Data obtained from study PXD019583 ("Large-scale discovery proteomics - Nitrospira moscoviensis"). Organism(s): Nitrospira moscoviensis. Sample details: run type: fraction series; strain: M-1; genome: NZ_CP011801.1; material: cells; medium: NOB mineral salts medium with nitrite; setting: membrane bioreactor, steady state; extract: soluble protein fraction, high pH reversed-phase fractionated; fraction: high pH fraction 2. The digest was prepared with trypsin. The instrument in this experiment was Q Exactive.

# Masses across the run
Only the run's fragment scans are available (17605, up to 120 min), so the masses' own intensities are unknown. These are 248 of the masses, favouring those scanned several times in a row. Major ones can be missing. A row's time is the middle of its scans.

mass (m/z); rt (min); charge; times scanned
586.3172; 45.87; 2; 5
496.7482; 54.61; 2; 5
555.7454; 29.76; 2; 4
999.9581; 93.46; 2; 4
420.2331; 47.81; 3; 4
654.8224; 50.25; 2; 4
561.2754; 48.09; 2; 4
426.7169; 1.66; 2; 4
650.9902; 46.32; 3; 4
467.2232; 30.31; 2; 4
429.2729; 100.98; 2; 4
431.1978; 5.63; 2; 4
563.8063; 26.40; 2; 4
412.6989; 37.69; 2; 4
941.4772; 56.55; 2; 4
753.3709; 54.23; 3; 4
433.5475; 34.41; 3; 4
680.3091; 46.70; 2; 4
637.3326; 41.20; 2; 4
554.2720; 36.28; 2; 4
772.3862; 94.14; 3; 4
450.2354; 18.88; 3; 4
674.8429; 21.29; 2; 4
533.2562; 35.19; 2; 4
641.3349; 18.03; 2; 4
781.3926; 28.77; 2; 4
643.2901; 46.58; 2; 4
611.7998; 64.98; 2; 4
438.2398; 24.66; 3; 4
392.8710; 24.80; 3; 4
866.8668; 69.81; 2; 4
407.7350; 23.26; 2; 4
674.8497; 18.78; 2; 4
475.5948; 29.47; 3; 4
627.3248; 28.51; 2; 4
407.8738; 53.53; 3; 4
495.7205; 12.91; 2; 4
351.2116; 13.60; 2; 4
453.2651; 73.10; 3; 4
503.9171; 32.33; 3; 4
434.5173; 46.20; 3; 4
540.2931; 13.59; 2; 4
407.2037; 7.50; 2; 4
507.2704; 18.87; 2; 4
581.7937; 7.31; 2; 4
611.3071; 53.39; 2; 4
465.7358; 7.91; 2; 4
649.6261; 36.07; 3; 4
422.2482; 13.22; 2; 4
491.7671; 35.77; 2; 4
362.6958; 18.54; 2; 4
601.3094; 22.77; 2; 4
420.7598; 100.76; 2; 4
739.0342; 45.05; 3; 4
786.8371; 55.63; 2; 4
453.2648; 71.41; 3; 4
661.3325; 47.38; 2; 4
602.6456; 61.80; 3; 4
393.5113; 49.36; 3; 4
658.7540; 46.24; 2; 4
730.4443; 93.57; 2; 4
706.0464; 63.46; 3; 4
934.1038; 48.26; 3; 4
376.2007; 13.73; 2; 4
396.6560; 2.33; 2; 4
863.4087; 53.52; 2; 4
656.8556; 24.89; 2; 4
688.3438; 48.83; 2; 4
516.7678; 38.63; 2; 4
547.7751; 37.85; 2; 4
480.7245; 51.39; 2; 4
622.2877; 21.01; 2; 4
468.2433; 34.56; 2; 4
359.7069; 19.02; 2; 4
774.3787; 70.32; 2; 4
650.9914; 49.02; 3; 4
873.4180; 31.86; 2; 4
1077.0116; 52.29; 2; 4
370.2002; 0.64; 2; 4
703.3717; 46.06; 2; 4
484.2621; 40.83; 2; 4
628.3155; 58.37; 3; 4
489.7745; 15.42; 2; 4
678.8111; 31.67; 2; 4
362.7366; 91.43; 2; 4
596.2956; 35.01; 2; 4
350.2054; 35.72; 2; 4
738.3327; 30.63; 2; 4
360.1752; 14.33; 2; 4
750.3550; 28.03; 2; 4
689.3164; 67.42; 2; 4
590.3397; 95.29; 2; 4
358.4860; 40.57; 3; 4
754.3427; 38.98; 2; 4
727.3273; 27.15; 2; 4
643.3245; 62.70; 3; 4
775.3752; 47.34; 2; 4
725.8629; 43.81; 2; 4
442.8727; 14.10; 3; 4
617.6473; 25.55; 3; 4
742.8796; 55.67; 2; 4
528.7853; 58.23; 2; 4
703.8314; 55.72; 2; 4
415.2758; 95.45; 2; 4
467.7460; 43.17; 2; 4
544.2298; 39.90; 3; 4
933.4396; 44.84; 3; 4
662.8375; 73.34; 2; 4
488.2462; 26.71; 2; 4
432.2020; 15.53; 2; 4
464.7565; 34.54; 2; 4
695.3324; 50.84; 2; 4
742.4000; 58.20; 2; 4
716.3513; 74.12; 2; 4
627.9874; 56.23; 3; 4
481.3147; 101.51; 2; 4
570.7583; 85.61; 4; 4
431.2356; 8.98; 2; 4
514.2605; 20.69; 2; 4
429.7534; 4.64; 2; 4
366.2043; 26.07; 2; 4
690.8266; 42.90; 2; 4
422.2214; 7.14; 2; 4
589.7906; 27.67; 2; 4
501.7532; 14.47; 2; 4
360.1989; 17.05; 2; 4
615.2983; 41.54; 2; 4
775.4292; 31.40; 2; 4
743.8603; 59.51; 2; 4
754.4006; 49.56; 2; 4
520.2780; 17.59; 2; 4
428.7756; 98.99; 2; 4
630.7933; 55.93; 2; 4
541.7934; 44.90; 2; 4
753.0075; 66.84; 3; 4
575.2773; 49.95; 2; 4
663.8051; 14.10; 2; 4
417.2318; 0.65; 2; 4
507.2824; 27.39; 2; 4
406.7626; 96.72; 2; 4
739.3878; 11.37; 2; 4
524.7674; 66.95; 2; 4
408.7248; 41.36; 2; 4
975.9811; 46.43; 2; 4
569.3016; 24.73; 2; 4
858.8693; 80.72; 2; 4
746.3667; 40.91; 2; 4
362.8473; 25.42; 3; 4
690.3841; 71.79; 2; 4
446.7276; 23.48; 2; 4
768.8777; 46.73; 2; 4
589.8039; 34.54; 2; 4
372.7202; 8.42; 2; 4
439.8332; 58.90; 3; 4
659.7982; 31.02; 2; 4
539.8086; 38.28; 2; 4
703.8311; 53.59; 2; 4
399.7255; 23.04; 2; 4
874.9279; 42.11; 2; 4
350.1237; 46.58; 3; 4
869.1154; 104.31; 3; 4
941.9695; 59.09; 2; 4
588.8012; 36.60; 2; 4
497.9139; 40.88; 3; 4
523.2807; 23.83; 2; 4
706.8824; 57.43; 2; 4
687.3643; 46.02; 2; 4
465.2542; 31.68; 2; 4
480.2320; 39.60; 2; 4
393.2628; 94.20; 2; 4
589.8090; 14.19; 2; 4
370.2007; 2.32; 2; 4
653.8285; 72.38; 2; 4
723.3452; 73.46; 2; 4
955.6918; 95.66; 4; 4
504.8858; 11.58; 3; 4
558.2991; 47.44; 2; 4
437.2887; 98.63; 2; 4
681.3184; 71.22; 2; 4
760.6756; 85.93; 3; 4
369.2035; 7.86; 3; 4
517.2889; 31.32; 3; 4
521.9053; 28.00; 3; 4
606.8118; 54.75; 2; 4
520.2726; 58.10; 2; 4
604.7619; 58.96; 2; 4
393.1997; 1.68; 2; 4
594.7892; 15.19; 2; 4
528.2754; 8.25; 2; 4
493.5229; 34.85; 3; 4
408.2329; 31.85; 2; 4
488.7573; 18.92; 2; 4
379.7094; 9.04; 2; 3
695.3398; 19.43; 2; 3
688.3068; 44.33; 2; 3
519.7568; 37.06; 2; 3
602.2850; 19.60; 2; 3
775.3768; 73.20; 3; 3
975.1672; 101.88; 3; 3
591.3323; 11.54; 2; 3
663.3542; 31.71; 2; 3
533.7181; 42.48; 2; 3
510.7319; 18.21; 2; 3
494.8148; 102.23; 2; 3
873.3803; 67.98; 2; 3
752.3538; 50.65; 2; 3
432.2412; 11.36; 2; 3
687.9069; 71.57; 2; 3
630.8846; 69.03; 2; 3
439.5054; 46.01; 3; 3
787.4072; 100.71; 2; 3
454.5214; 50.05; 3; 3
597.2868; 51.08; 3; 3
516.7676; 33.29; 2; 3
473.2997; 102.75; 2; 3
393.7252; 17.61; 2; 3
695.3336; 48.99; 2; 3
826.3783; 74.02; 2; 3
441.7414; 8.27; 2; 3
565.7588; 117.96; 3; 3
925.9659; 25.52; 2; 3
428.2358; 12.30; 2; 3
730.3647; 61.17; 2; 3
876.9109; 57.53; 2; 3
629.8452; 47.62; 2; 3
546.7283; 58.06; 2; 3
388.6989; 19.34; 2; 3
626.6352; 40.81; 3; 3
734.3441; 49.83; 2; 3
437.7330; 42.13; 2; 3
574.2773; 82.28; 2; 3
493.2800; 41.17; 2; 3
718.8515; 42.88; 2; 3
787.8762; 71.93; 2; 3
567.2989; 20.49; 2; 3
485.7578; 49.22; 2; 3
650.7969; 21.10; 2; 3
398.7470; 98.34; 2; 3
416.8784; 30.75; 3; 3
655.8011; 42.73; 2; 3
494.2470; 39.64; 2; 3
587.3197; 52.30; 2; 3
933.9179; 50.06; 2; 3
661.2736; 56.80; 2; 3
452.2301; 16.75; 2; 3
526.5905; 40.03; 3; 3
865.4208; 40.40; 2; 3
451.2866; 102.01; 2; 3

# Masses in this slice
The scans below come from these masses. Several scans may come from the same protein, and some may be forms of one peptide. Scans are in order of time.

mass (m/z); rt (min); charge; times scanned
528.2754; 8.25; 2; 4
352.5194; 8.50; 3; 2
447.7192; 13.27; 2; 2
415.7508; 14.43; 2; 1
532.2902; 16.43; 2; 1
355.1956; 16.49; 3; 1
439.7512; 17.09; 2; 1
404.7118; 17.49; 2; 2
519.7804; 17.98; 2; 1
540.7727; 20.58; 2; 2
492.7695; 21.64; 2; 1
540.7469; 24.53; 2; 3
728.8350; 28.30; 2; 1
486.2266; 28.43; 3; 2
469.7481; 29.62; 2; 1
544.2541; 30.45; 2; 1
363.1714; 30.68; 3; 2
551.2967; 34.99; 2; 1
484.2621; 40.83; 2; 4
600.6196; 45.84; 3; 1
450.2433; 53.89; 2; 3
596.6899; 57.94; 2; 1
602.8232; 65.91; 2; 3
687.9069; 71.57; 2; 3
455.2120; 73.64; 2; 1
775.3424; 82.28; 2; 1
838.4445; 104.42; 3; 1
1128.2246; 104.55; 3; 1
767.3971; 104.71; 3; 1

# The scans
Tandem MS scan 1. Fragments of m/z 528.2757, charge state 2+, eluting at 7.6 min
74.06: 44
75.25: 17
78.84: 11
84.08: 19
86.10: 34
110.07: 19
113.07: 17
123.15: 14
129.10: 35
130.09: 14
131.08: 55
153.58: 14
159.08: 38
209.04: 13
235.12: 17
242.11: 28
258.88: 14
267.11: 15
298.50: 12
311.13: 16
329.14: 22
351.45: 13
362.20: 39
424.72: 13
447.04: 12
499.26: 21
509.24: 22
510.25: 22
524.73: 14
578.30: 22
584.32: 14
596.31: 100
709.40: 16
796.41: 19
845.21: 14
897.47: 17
Best candidate: GTTSLPHGTGK (very strong)
Fragment matches:
mz,ion
74.06,imm T
84.08,imm K-NH3
86.10,imm L/I
110.07,imm H
129.10,y1-H2O
130.09,y1-NH3
131.08,a2
159.08,b2
235.12,internal-PH
242.11,b3-H2O
329.14,b4-H2O
362.20,y4
499.26,y5
578.30,y6-H2O
596.31,y6
709.40,y7
897.47,y9

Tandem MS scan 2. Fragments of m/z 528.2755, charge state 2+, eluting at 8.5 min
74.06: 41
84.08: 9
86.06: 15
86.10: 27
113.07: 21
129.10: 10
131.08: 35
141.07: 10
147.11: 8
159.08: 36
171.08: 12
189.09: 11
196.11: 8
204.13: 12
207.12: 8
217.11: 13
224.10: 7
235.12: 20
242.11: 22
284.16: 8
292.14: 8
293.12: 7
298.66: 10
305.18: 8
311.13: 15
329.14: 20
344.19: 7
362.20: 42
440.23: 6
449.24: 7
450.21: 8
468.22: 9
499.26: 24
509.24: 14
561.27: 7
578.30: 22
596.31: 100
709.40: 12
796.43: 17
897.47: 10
Same precursor as scan 1. Shared peaks include that scan's b2, y4, y5, y6, y7 and y9.
Best candidate: GTTSLPHGTGK (very strong)
Fragment matches:
mz,ion
74.06,imm T
84.08,imm K-NH3
86.10,imm L/I
129.10,y1-H2O
131.08,a2
141.07,b2-H2O
147.11,y1
159.08,b2
171.08,internal-TS-H2O
189.09,internal-TS
204.13,y2
207.12,internal-PH-CO
235.12,internal-PH
242.11,b3-H2O
292.14,internal-PHG
298.66,y6++
305.18,y3
329.14,b4-H2O
344.19,y4-H2O
362.20,y4
440.23,y9-H2O++
449.24,y9++
450.21,internal-PHGTG
499.26,y5
578.30,y6-H2O
596.31,y6
709.40,y7
796.43,y8
897.47,y9

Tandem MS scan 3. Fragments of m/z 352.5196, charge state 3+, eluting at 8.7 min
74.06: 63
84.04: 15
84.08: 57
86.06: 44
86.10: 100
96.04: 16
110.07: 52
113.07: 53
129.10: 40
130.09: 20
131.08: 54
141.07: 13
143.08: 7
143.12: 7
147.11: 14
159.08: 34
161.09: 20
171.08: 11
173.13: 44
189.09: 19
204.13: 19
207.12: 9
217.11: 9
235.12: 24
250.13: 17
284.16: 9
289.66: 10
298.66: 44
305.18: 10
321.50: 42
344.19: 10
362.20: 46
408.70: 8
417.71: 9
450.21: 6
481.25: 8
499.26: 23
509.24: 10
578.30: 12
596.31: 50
Same neutral mass as scan 1, at another charge. The peaks in common include scan 1's b2, y4, y5 and y6.
Best candidate: GTTSLPHGTGK (very strong)
Fragment matches:
mz,ion
74.06,y1++
84.08,imm K-NH3
86.10,imm L/I
110.07,imm H
129.10,y1-H2O
130.09,y1-NH3
131.08,a2
141.07,b2-H2O
147.11,y1
159.08,b2
161.09,internal-TS-CO
171.08,internal-TS-H2O
189.09,internal-TS
204.13,y2
207.12,internal-PH-CO
235.12,internal-PH
250.13,y5++
289.66,y6-H2O++
298.66,y6++
305.18,y3
344.19,y4-H2O
362.20,y4
417.71,b9-H2O++
450.21,internal-PHGTG
481.25,y5-H2O
499.26,y5
578.30,y6-H2O
596.31,y6

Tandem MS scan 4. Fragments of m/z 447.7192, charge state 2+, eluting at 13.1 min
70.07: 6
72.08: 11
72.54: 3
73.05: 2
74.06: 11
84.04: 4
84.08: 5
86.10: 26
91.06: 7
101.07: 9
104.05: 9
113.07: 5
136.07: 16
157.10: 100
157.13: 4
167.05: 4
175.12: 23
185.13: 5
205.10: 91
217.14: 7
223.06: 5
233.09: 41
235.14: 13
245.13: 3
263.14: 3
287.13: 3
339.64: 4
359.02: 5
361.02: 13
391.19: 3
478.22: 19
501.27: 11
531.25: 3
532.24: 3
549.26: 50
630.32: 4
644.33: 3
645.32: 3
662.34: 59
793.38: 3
Best candidate: TMLASSER (very strong)
Fragment matches:
mz,ion
74.06,a1
84.04,imm E-H2O
86.10,imm L/I
104.05,imm M
157.13,internal-LA-CO
175.12,y1
185.13,internal-LA
205.10,a2
217.14,internal-ML-CO
233.09,b2
245.13,internal-ML
287.13,y2-NH3
391.19,y3
478.22,y4
531.25,y5-H2O
532.24,y5-NH3
549.26,y5
644.33,y6-H2O
645.32,y6-NH3
662.34,y6
793.38,y7

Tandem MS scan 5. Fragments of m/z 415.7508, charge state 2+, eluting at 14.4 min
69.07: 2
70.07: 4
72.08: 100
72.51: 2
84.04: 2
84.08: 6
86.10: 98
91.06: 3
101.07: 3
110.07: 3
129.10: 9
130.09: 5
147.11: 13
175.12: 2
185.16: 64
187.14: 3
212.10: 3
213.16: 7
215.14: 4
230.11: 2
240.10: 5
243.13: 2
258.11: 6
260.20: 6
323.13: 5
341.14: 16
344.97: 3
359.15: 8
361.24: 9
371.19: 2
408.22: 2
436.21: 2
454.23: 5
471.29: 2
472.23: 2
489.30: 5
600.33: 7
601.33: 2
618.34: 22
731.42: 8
Best candidate: VIEQTIK (very strong)
Fragment matches:
mz,ion
72.08,imm V
84.04,imm E-H2O
84.08,imm K-NH3
86.10,imm L/I
101.07,imm Q
129.10,y1-H2O
130.09,y1-NH3
147.11,y1
185.16,a2
187.14,internal-TI-CO
212.10,internal-QT-H2O
213.16,b2
215.14,internal-TI
230.11,internal-QT
240.10,internal-EQ-H2O
243.13,internal-IE
258.11,internal-EQ
260.20,y2
341.14,internal-EQT-H2O
359.15,internal-EQT
361.24,y3
371.19,internal-IEQ
471.29,y4-H2O
489.30,y4
600.33,y5-H2O
618.34,y5
731.42,y6

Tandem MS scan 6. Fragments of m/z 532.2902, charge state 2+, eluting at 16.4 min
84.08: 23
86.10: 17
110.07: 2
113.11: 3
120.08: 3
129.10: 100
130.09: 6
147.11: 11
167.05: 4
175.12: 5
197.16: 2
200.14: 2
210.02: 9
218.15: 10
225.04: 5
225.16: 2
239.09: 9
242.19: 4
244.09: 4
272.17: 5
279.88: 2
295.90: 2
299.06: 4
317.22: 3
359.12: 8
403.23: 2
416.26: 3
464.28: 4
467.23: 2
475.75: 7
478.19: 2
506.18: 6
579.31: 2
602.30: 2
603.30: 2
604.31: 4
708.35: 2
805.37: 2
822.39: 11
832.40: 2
Best candidate: LKNEDFVAK (very strong)
Fragment matches:
mz,ion
84.08,imm K-NH3
86.10,imm L/I
120.08,imm F
129.10,y1-H2O
130.09,y1-NH3
147.11,y1
200.14,y2-H2O
218.15,y2
225.16,b2-NH3
242.19,b2
317.22,y3
359.12,internal-NED
464.28,y4
467.23,y8-NH3++
475.75,y8++
506.18,internal-NEDF
579.31,y5
708.35,y6
805.37,y7-NH3
822.39,y7

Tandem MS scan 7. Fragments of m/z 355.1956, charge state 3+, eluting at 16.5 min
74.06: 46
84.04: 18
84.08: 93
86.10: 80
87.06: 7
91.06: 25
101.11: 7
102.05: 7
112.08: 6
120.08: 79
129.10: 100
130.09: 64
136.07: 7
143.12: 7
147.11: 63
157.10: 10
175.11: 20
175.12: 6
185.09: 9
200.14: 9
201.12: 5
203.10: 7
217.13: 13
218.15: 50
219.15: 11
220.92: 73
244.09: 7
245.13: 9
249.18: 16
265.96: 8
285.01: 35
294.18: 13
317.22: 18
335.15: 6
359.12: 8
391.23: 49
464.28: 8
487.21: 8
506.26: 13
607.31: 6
Same neutral mass as scan 6, at another charge and at about the same time. Shared peaks include scan 6's y1, y2, y3 and y4.
Best candidate: LKNEDFVAK (very strong)
Fragment matches:
mz,ion
74.06,y1++
84.04,imm E-H2O
84.08,imm K-NH3
86.10,imm L/I
87.06,imm N
101.11,imm K
102.05,imm E
120.08,imm F
129.10,y1-H2O
130.09,y1-NH3
147.11,y1
200.14,y2-H2O
201.12,y2-NH3
218.15,y2
244.09,internal-NE
317.22,y3
359.12,internal-NED
464.28,y4
487.21,internal-KNED

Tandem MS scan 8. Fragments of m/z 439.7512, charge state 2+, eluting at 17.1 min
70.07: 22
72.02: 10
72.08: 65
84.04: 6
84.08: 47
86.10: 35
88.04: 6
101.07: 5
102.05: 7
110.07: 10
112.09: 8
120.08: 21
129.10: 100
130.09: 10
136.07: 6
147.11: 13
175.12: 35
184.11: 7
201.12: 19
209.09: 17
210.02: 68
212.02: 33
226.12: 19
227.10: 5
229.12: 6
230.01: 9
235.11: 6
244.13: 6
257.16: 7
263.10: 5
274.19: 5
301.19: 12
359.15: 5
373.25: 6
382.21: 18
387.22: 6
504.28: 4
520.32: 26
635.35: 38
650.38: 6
Best candidate: VEFKVEK (strong)
Fragment matches:
mz,ion
72.08,imm V
84.04,imm E-H2O
84.08,imm K-NH3
102.05,imm E
120.08,imm F
129.10,y1-H2O
130.09,y1-NH3
147.11,y1
201.12,a2
229.12,b2
244.13,b4-NH3++
504.28,b4
650.38,y5

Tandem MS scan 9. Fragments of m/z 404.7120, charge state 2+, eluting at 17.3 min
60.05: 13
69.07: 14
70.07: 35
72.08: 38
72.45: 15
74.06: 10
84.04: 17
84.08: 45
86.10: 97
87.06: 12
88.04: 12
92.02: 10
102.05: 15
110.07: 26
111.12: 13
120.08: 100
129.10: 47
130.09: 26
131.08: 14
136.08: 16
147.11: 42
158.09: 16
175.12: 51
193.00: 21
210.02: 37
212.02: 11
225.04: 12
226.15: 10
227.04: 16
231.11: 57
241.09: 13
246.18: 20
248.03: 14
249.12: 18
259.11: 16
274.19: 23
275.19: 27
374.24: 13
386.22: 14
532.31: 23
Best candidate: EFGTGAVK (very strong)
Fragment matches:
mz,ion
72.08,imm V
74.06,imm T
84.04,imm E-H2O
84.08,imm K-NH3
102.05,a1
120.08,imm F
129.10,y1-H2O
130.09,y1-NH3
147.11,y1
246.18,y2
249.12,a2
259.11,b2-H2O
374.24,y4
532.31,y6

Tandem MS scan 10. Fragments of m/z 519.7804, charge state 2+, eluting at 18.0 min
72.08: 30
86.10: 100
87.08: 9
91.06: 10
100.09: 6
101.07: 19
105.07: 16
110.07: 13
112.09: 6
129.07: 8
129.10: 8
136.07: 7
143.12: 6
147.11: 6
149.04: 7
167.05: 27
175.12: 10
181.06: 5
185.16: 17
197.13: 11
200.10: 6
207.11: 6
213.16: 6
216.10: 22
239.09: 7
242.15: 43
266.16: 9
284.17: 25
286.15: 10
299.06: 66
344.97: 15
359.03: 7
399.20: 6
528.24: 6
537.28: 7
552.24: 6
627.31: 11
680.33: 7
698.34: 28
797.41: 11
Best candidate: GALVAVEDHK (very strong)
Fragment matches:
mz,ion
72.08,imm V
86.10,imm L/I
101.07,a2
110.07,imm H
129.07,b2
129.10,y1-H2O
147.11,y1
185.16,internal-LV-CO
213.16,internal-LV
242.15,b3
266.16,y2-H2O
284.17,y2
399.20,y3
528.24,y4
627.31,y5
680.33,y6-H2O
698.34,y6
797.41,y7

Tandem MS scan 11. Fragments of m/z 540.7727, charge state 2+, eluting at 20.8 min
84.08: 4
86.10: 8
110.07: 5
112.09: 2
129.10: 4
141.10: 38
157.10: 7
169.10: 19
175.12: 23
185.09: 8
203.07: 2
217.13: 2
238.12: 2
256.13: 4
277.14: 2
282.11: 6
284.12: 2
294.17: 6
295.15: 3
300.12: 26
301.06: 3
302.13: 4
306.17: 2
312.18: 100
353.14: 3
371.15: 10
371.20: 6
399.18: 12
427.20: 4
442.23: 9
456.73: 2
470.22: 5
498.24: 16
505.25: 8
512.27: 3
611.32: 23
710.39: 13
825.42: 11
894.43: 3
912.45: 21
Best candidate: APSDVIADHR (very strong)
Fragment matches:
mz,ion
86.10,imm L/I
110.07,imm H
112.09,imm R-NH3
141.10,a2
157.10,internal-PS-CO
169.10,b2
175.12,y1
185.09,internal-PS
203.07,internal-SD
238.12,b3-H2O
256.13,b3
282.11,internal-PSD-H2O
284.12,internal-SDV-H2O
294.17,y2-H2O
295.15,y2-NH3
300.12,internal-PSD
302.13,internal-SDV
306.17,y5++
312.18,y2
353.14,b4-H2O
371.15,b4
399.18,internal-PSDV
427.20,y3
442.23,a5
456.73,y8++
470.22,b5
498.24,y4
505.25,y9++
512.27,internal-PSDVI
611.32,y5
710.39,y6
825.42,y7
912.45,y8

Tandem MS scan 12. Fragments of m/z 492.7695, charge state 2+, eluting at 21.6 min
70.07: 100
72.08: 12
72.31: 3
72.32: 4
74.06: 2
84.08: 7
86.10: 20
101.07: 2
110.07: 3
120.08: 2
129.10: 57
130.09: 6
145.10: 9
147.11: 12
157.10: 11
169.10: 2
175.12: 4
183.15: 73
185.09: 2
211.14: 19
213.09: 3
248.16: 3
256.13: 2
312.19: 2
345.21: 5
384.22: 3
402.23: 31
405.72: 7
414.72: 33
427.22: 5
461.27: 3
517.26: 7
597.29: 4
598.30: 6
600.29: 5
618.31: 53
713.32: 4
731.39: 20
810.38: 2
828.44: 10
Best candidate: GVPITDGPTK (very strong)
Fragment matches:
mz,ion
70.07,imm P
72.08,imm V
74.06,imm T
84.08,imm K-NH3
86.10,imm L/I
129.10,a2
130.09,y1-NH3
147.11,y1
157.10,b2
183.15,internal-PI-CO
211.14,internal-PI
248.16,y2
256.13,internal-GPT
312.19,internal-PIT
345.21,y3
384.22,y4-H2O
402.23,y4
405.72,y8-H2O++
414.72,y8++
427.22,internal-PITD
517.26,y5
600.29,y6-H2O
618.31,y6
731.39,y7
828.44,y8

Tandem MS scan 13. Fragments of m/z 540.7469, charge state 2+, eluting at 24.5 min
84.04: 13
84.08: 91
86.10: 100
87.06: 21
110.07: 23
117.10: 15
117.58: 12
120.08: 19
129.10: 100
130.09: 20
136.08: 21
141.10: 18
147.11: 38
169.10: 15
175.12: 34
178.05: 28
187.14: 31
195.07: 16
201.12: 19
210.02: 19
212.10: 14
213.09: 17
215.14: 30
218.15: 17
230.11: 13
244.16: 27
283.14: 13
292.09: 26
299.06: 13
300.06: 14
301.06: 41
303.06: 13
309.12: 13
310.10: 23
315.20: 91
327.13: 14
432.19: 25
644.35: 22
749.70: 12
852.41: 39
Best candidate: not identified

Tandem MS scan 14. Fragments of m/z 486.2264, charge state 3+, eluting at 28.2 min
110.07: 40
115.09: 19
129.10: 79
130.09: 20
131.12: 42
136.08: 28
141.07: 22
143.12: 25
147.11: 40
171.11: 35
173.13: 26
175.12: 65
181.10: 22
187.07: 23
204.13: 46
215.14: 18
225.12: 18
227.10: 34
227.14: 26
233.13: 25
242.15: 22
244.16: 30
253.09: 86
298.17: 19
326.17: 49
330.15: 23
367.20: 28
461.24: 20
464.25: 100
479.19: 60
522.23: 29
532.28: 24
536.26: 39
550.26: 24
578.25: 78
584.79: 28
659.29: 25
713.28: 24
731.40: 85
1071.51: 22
Best candidate: DHPEVVNSDPYGK (very strong)
Fragment matches:
mz,ion
110.07,imm H
129.10,y1-H2O
130.09,y1-NH3
136.08,imm Y
147.11,y1
204.13,y2
253.09,b2
326.17,internal-PEV
367.20,y3
464.25,y4
479.19,b4
550.26,a5
578.25,b5

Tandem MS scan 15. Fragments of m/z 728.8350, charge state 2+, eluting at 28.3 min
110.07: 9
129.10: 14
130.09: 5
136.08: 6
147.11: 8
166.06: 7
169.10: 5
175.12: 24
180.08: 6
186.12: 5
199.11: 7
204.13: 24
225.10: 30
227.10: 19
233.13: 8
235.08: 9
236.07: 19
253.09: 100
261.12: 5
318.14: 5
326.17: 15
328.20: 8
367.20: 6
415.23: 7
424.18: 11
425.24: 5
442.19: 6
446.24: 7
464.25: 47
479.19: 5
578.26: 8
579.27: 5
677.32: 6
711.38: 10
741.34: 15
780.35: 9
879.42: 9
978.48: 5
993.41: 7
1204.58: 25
Same neutral mass as scan 14, at another charge and at about the same time. Recurring here: that scan's b2, b4, b5, y1, y2, y3 and y4.
Best candidate: DHPEVVNSDPYGK (very strong)
Fragment matches:
mz,ion
110.07,imm H
129.10,y1-H2O
130.09,y1-NH3
136.08,imm Y
147.11,y1
186.12,y2-H2O
199.11,internal-PE-CO
204.13,y2
225.10,a2
227.10,internal-PE
233.13,internal-PY-CO
235.08,b2-H2O
253.09,b2
261.12,internal-PY
318.14,internal-PYG
326.17,internal-PEV
367.20,y3
425.24,internal-PEVV
446.24,y4-H2O
464.25,y4
479.19,b4
578.26,b5
579.27,y5
677.32,b6
780.35,y7
879.42,y8
978.48,y9
993.41,b9
1204.58,y11

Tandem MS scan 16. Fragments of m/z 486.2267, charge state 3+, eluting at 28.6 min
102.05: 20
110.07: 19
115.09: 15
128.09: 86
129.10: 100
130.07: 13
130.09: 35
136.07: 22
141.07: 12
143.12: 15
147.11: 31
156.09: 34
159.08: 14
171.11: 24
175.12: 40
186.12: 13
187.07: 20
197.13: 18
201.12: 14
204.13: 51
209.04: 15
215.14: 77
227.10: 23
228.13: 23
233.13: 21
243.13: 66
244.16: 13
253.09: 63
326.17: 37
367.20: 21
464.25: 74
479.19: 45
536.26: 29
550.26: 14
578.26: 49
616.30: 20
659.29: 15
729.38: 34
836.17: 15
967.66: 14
Same precursor as scan 14 and at about the same time. Recurring here: that scan's b2, b4, b5, y1, y2, y3 and y4.
Best candidate: DHPEVVNSDPYGK (very strong)
Fragment matches:
mz,ion
102.05,imm E
110.07,imm H
129.10,y1-H2O
130.09,y1-NH3
136.07,imm Y
147.11,y1
186.12,y2-H2O
204.13,y2
253.09,b2
326.17,internal-PEV
367.20,y3
464.25,y4
479.19,b4
550.26,a5
578.26,b5

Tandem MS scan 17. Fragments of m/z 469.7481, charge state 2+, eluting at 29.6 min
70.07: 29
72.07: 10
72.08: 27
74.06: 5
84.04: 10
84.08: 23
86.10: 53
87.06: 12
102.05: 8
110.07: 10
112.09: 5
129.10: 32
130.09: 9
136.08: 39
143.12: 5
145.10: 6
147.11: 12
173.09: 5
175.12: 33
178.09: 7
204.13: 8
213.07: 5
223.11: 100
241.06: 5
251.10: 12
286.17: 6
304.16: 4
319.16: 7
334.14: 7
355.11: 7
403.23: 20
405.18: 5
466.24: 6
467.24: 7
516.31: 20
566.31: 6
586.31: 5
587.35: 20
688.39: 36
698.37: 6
Best candidate: SYTAIVER (very strong)
Fragment matches:
mz,ion
72.08,imm V
74.06,imm T
84.04,imm E-H2O
86.10,imm L/I
102.05,imm E
112.09,imm R-NH3
136.08,imm Y
145.10,internal-TA-CO
173.09,internal-TA
175.12,y1
223.11,a2
251.10,b2
286.17,internal-TAI
304.16,y2
334.14,b3-H2O
403.23,y3
405.18,b4-H2O
516.31,y4
587.35,y5
688.39,y6

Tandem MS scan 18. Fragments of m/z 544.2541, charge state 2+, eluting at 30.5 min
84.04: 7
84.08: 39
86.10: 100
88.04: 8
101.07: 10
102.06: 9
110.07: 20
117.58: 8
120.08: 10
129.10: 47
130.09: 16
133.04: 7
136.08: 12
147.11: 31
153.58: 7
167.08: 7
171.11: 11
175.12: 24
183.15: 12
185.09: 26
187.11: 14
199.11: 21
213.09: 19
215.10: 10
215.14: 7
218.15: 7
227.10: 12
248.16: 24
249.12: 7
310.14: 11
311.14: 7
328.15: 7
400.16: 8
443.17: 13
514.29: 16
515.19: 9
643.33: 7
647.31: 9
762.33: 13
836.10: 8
Best candidate: DPLDFHDTK (very strong)
Fragment matches:
mz,ion
84.08,imm K-NH3
86.10,imm L/I
88.04,a1
110.07,imm H
120.08,imm F
129.10,y1-H2O
130.09,y1-NH3
147.11,y1
185.09,a2
213.09,b2
248.16,y2
400.16,internal-DFH
515.19,internal-DFHD
647.31,y5
762.33,y6

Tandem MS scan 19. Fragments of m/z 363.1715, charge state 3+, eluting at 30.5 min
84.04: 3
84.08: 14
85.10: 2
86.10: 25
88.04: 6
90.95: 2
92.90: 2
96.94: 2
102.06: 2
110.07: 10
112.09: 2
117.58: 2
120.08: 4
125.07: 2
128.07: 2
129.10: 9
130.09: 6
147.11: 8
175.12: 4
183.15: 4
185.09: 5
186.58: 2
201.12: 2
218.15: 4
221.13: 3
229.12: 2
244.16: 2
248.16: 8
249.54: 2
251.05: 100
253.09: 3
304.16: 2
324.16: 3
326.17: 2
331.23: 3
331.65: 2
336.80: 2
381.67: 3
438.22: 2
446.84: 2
Best candidate: DPLDFHDTK (very strong)
Fragment matches:
mz,ion
84.08,imm K-NH3
86.10,imm L/I
88.04,a1
110.07,imm H
120.08,imm F
129.10,y1-H2O
130.09,y1-NH3
147.11,y1
185.09,a2
248.16,y2
324.16,y5++
326.17,b3
381.67,y6++
438.22,y7++

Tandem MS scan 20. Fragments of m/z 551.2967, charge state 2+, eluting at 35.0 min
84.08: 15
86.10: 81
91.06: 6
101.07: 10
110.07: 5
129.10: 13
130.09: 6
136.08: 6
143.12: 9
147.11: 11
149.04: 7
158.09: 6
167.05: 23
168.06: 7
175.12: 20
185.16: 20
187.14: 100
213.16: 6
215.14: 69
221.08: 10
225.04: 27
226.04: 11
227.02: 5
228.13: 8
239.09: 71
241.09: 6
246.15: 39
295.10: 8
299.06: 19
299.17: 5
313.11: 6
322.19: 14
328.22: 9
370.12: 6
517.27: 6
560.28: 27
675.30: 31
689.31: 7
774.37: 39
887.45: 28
Best candidate: TLIVDAQDAR (very strong)
Fragment matches:
mz,ion
86.10,imm L/I
101.07,imm Q
158.09,y1-NH3
175.12,y1
185.16,internal-IV-CO
187.14,a2
213.16,internal-IV
215.14,b2
246.15,y2
328.22,b3
560.28,y5
675.30,y6
774.37,y7
887.45,y8

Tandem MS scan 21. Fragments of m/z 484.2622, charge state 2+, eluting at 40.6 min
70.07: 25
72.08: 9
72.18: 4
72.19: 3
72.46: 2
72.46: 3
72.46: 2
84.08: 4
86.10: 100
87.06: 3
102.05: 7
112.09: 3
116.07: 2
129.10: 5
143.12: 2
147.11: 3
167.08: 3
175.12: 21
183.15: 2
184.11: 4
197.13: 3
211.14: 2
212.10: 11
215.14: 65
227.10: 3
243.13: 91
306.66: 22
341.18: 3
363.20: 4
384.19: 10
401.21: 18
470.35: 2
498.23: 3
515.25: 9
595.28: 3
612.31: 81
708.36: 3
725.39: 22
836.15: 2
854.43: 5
Best candidate: LELPNPER (very strong)
Fragment matches:
mz,ion
70.07,imm P
86.10,imm L/I
87.06,imm N
102.05,imm E
112.09,imm R-NH3
175.12,y1
183.15,internal-LP-CO
184.11,internal-PN-CO
211.14,internal-LP
212.10,internal-PN
215.14,a2
227.10,internal-PE
243.13,b2
306.66,y5++
363.20,y6++
384.19,y3-NH3
401.21,y3
498.23,y4-NH3
515.25,y4
595.28,y5-NH3
612.31,y5
708.36,y6-NH3
725.39,y6
854.43,y7

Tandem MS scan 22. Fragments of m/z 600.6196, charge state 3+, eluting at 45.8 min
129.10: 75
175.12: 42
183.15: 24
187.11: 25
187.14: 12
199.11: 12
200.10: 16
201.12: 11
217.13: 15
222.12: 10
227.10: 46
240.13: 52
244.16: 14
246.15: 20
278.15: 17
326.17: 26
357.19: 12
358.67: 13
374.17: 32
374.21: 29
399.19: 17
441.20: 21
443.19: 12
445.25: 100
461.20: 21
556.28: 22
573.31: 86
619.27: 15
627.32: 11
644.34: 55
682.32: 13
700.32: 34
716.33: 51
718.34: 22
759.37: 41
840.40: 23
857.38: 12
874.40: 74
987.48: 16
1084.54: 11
Best candidate: DVLKDDPGPFPSNNER (strong)
Fragment matches:
mz,ion
175.12,y1
187.11,a2
358.67,y6++
619.27,y5
716.33,y6
840.40,b8
Likely also present: EKPEFSPLDDAQAQAR [z=3] - y2 246.15, y3 374.21, y4 445.25, y5 573.31, y6 644.34, b6 718.34, y7 759.37, y8 874.40, y9 987.48, y10 1084.54

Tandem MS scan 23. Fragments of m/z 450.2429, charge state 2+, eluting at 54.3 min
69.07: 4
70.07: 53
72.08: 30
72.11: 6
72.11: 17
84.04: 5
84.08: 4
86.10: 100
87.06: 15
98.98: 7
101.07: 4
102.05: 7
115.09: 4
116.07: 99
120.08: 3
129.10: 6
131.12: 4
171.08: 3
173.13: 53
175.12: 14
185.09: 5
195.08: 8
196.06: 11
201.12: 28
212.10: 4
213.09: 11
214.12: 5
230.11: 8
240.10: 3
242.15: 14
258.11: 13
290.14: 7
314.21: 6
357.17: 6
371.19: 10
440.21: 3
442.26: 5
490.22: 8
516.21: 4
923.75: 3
Best candidate: SLIQEVNP (very strong)
Fragment matches:
mz,ion
70.07,imm P
72.08,imm V
84.04,imm E-H2O
86.10,imm L/I
87.06,imm N
101.07,imm Q
102.05,imm E
116.07,y1
173.13,a2
201.12,b2
212.10,y2-H2O
213.09,y2-NH3
214.12,internal-VN
230.11,y2
240.10,internal-QE-H2O
242.15,internal-IQ
258.11,internal-QE
314.21,b3
357.17,internal-QEV
371.19,internal-IQE
440.21,y4-H2O
442.26,b4

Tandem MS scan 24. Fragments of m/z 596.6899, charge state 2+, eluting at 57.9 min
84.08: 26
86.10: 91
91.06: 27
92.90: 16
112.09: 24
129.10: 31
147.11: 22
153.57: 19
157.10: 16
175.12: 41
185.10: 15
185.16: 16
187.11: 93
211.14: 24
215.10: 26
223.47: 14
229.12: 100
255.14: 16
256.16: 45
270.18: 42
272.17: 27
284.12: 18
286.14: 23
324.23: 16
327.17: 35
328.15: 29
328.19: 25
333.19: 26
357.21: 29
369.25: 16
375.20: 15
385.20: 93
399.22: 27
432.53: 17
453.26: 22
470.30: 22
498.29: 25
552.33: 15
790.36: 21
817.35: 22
Best candidate: no reliable match

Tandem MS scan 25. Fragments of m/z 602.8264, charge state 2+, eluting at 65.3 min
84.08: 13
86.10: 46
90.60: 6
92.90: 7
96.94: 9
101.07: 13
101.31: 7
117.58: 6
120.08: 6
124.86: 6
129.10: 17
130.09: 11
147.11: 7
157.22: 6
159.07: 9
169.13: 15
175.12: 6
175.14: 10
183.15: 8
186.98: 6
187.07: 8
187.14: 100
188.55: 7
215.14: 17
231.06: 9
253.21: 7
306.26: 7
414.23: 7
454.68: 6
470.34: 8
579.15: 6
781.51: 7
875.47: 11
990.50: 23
Best candidate: no confident match

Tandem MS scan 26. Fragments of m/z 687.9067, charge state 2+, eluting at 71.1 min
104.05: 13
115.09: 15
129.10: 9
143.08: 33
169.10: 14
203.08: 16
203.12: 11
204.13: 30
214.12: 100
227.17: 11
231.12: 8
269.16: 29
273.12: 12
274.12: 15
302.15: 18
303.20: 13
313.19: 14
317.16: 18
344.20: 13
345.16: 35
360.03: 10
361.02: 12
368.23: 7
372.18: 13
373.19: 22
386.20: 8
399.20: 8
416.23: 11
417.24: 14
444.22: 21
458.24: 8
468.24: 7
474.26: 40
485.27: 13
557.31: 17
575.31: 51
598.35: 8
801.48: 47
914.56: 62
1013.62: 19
Best candidate: no confident match

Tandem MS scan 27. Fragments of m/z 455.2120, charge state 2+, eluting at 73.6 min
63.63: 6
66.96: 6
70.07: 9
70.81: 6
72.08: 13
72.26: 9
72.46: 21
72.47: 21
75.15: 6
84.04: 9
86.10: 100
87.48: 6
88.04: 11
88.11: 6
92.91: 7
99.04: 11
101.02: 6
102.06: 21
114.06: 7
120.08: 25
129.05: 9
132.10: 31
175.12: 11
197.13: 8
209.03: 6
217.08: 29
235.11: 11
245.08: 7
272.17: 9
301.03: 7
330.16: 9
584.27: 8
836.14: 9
Best candidate: none found

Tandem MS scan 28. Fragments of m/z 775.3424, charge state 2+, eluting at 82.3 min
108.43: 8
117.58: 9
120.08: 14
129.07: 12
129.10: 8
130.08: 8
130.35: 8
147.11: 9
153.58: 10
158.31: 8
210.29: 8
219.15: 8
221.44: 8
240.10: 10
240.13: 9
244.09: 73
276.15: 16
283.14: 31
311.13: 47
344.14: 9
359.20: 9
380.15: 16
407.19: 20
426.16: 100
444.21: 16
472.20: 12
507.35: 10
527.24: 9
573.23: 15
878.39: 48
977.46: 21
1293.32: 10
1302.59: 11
Best candidate: [Gln->pyro-Glu]-QAGADFVGADDLMEK (very strong)
Fragment matches:
mz,ion
120.08,imm F
129.07,internal-AG
129.10,y1-H2O
130.08,y1-NH3
147.11,y1
240.10,b3
244.09,internal-GAD
276.15,y2
283.14,a4
311.13,b4
344.14,internal-DDL
407.19,y3
426.16,b5
573.23,b6
878.39,y8
977.46,y9

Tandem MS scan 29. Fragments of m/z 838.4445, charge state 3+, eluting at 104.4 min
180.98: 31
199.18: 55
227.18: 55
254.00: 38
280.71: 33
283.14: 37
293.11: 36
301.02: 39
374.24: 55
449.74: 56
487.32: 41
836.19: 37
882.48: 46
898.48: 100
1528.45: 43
Best candidate: LLGLTPPQVYETATFYTMLNLK (weak)
Fragment matches:
mz,ion
199.18,a2
227.18,b2
374.24,y3
487.32,y4
882.48,y7

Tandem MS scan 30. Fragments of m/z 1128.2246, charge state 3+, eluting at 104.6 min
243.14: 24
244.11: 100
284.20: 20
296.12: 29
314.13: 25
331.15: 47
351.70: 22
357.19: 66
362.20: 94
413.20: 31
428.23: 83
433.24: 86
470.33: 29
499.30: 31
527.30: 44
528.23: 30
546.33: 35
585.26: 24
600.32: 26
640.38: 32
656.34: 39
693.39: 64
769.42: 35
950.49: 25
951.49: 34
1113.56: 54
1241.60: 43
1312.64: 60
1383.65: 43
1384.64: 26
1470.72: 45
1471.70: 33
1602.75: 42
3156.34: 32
Best candidate: GWIAVIELSNPSEVDGLMSAAQYEQFLASQK as its M+1 isotope (very strong)
Fragment matches:
mz,ion
243.14,internal-IE
244.11,b2
284.20,internal-IAV
296.12,internal-PSE-H2O
314.13,internal-PSE
357.19,b3
362.20,y3
413.20,internal-PSEV
428.23,b4
433.24,y4
499.30,a5
527.30,b5
528.23,internal-PSEVD
546.33,y5
640.38,b6
693.39,y6
769.42,b7
950.49,y8
951.49,y8 isotope
1113.56,y9
1241.60,y10
1312.64,y11
1470.72,y13

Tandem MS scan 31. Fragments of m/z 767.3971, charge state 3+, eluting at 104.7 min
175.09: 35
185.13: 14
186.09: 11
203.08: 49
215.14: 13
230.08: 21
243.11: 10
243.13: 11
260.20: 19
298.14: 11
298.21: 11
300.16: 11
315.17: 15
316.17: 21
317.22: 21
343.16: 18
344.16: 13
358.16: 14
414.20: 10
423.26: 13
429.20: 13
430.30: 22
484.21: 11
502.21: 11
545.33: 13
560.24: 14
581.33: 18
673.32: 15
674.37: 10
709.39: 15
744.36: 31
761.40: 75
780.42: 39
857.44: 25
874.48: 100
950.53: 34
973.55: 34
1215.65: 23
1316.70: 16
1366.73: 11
Best candidate: GGDLLAMLYSSELGIAQSAYLK (strong)
Fragment matches:
mz,ion
230.08,b3
260.20,y2
298.21,internal-LLA
300.16,internal-ELG
315.17,a4
316.17,internal-LAM
343.16,b4
423.26,y3
581.33,y5
709.39,y6
761.40,precursor-H2O+++
780.42,y7
950.53,y9
1366.73,y13

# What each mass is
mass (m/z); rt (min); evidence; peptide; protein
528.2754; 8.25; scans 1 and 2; GTTSLPHGTGK; rplA
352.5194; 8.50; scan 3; GTTSLPHGTGK; rplA
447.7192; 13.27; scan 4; TMLASSER; valS
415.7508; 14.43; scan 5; VIEQTIK; accD
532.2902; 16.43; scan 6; LKNEDFVAK; valS
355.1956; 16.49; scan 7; LKNEDFVAK; valS
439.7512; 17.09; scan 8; VEFKVEK; rplA
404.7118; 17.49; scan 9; EFGTGAVK; valS
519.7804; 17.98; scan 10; GALVAVEDHK; valS
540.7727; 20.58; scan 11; APSDVIADHR; valS
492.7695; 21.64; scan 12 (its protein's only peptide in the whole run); GVPITDGPTK; Putative lactoylglutathione lyase (A0A0K2G7Q7) (rests on one peptide)
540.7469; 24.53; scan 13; unlabelled; -
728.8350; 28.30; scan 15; DHPEVVNSDPYGK; gcvH
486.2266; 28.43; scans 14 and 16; DHPEVVNSDPYGK; gcvH
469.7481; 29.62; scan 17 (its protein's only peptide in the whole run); SYTAIVER; HicB-like antitoxin of toxin-antitoxin system domain-containing protein (A0A0K2GGH5) (rests on one peptide)
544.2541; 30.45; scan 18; DPLDFHDTK; accD
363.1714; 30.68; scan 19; DPLDFHDTK; accD
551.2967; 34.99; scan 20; TLIVDAQDAR; Right handed beta helix domain-containing protein (A0A0K2G816)
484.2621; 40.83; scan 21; LELPNPER; Putative Heavy metal efflux system, membrane fusion protein (A0A0K2GDK0)
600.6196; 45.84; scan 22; DVLKDDPGPFPSNNER; Uncharacterized protein (A0A0K2GBI1)
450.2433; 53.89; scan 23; SLIQEVNP; Uncharacterized protein (A0A0K2GBI1)
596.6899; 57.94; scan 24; unlabelled; -
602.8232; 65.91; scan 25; unlabelled; -
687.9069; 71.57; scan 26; unlabelled; -
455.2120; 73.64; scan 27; unlabelled; -
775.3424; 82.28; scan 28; [Gln->pyro-Glu]-QAGADFVGADDLMEK; rplA
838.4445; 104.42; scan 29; LLGLTPPQVYETATFYTMLNLK (uncertain); nuoE, if the peptide is right
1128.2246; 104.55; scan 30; GWIAVIELSNPSEVDGLMSAAQYEQFLASQK as its M+1 isotope; gcvH
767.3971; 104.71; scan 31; GGDLLAMLYSSELGIAQSAYLK; Putative Heavy metal efflux system, membrane fusion protein (A0A0K2GDK0)

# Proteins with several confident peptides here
- Scans 1, 2, 3, 8 and 28: 3 peptides of Large ribosomal subunit protein uL1 (rplA, A0A0K2G9K8). These scans cover residues 57-67, 85-99 and 157-163 of its 230 residues.
- Scans 4, 6, 7, 9, 10 and 11: 5 peptides of Valine--tRNA ligase (valS, A0A0K2GDE5). These scans cover residues 270-277, 345-354, 869-887 and 898-905 of its 913 residues.
- Scans 5, 18 and 19: 2 peptides of Acetyl-coenzyme A carboxylase carboxyl transferase subunit beta (accD, A0A0K2GA92). These scans cover residues 82-90 and 233-239 of its 278 residues.
- Scans 14, 15, 16 and 30: 2 peptides of Glycine cleavage system H protein (gcvH, A0A0K2GBJ0). These scans cover residues 84-127 of its 129 residues.
- Scans 21 and 31: 2 peptides of Putative Heavy metal efflux system, membrane fusion protein (NITMOv2_2615, A0A0K2GDK0). These scans cover residues 151-172 and 345-352 of its 442 residues.
- Scans 22 and 23: 2 peptides of Uncharacterized protein (NITMOv2_1890, A0A0K2GBI1). These scans cover residues 106-121 and 196-203 of its 203 residues.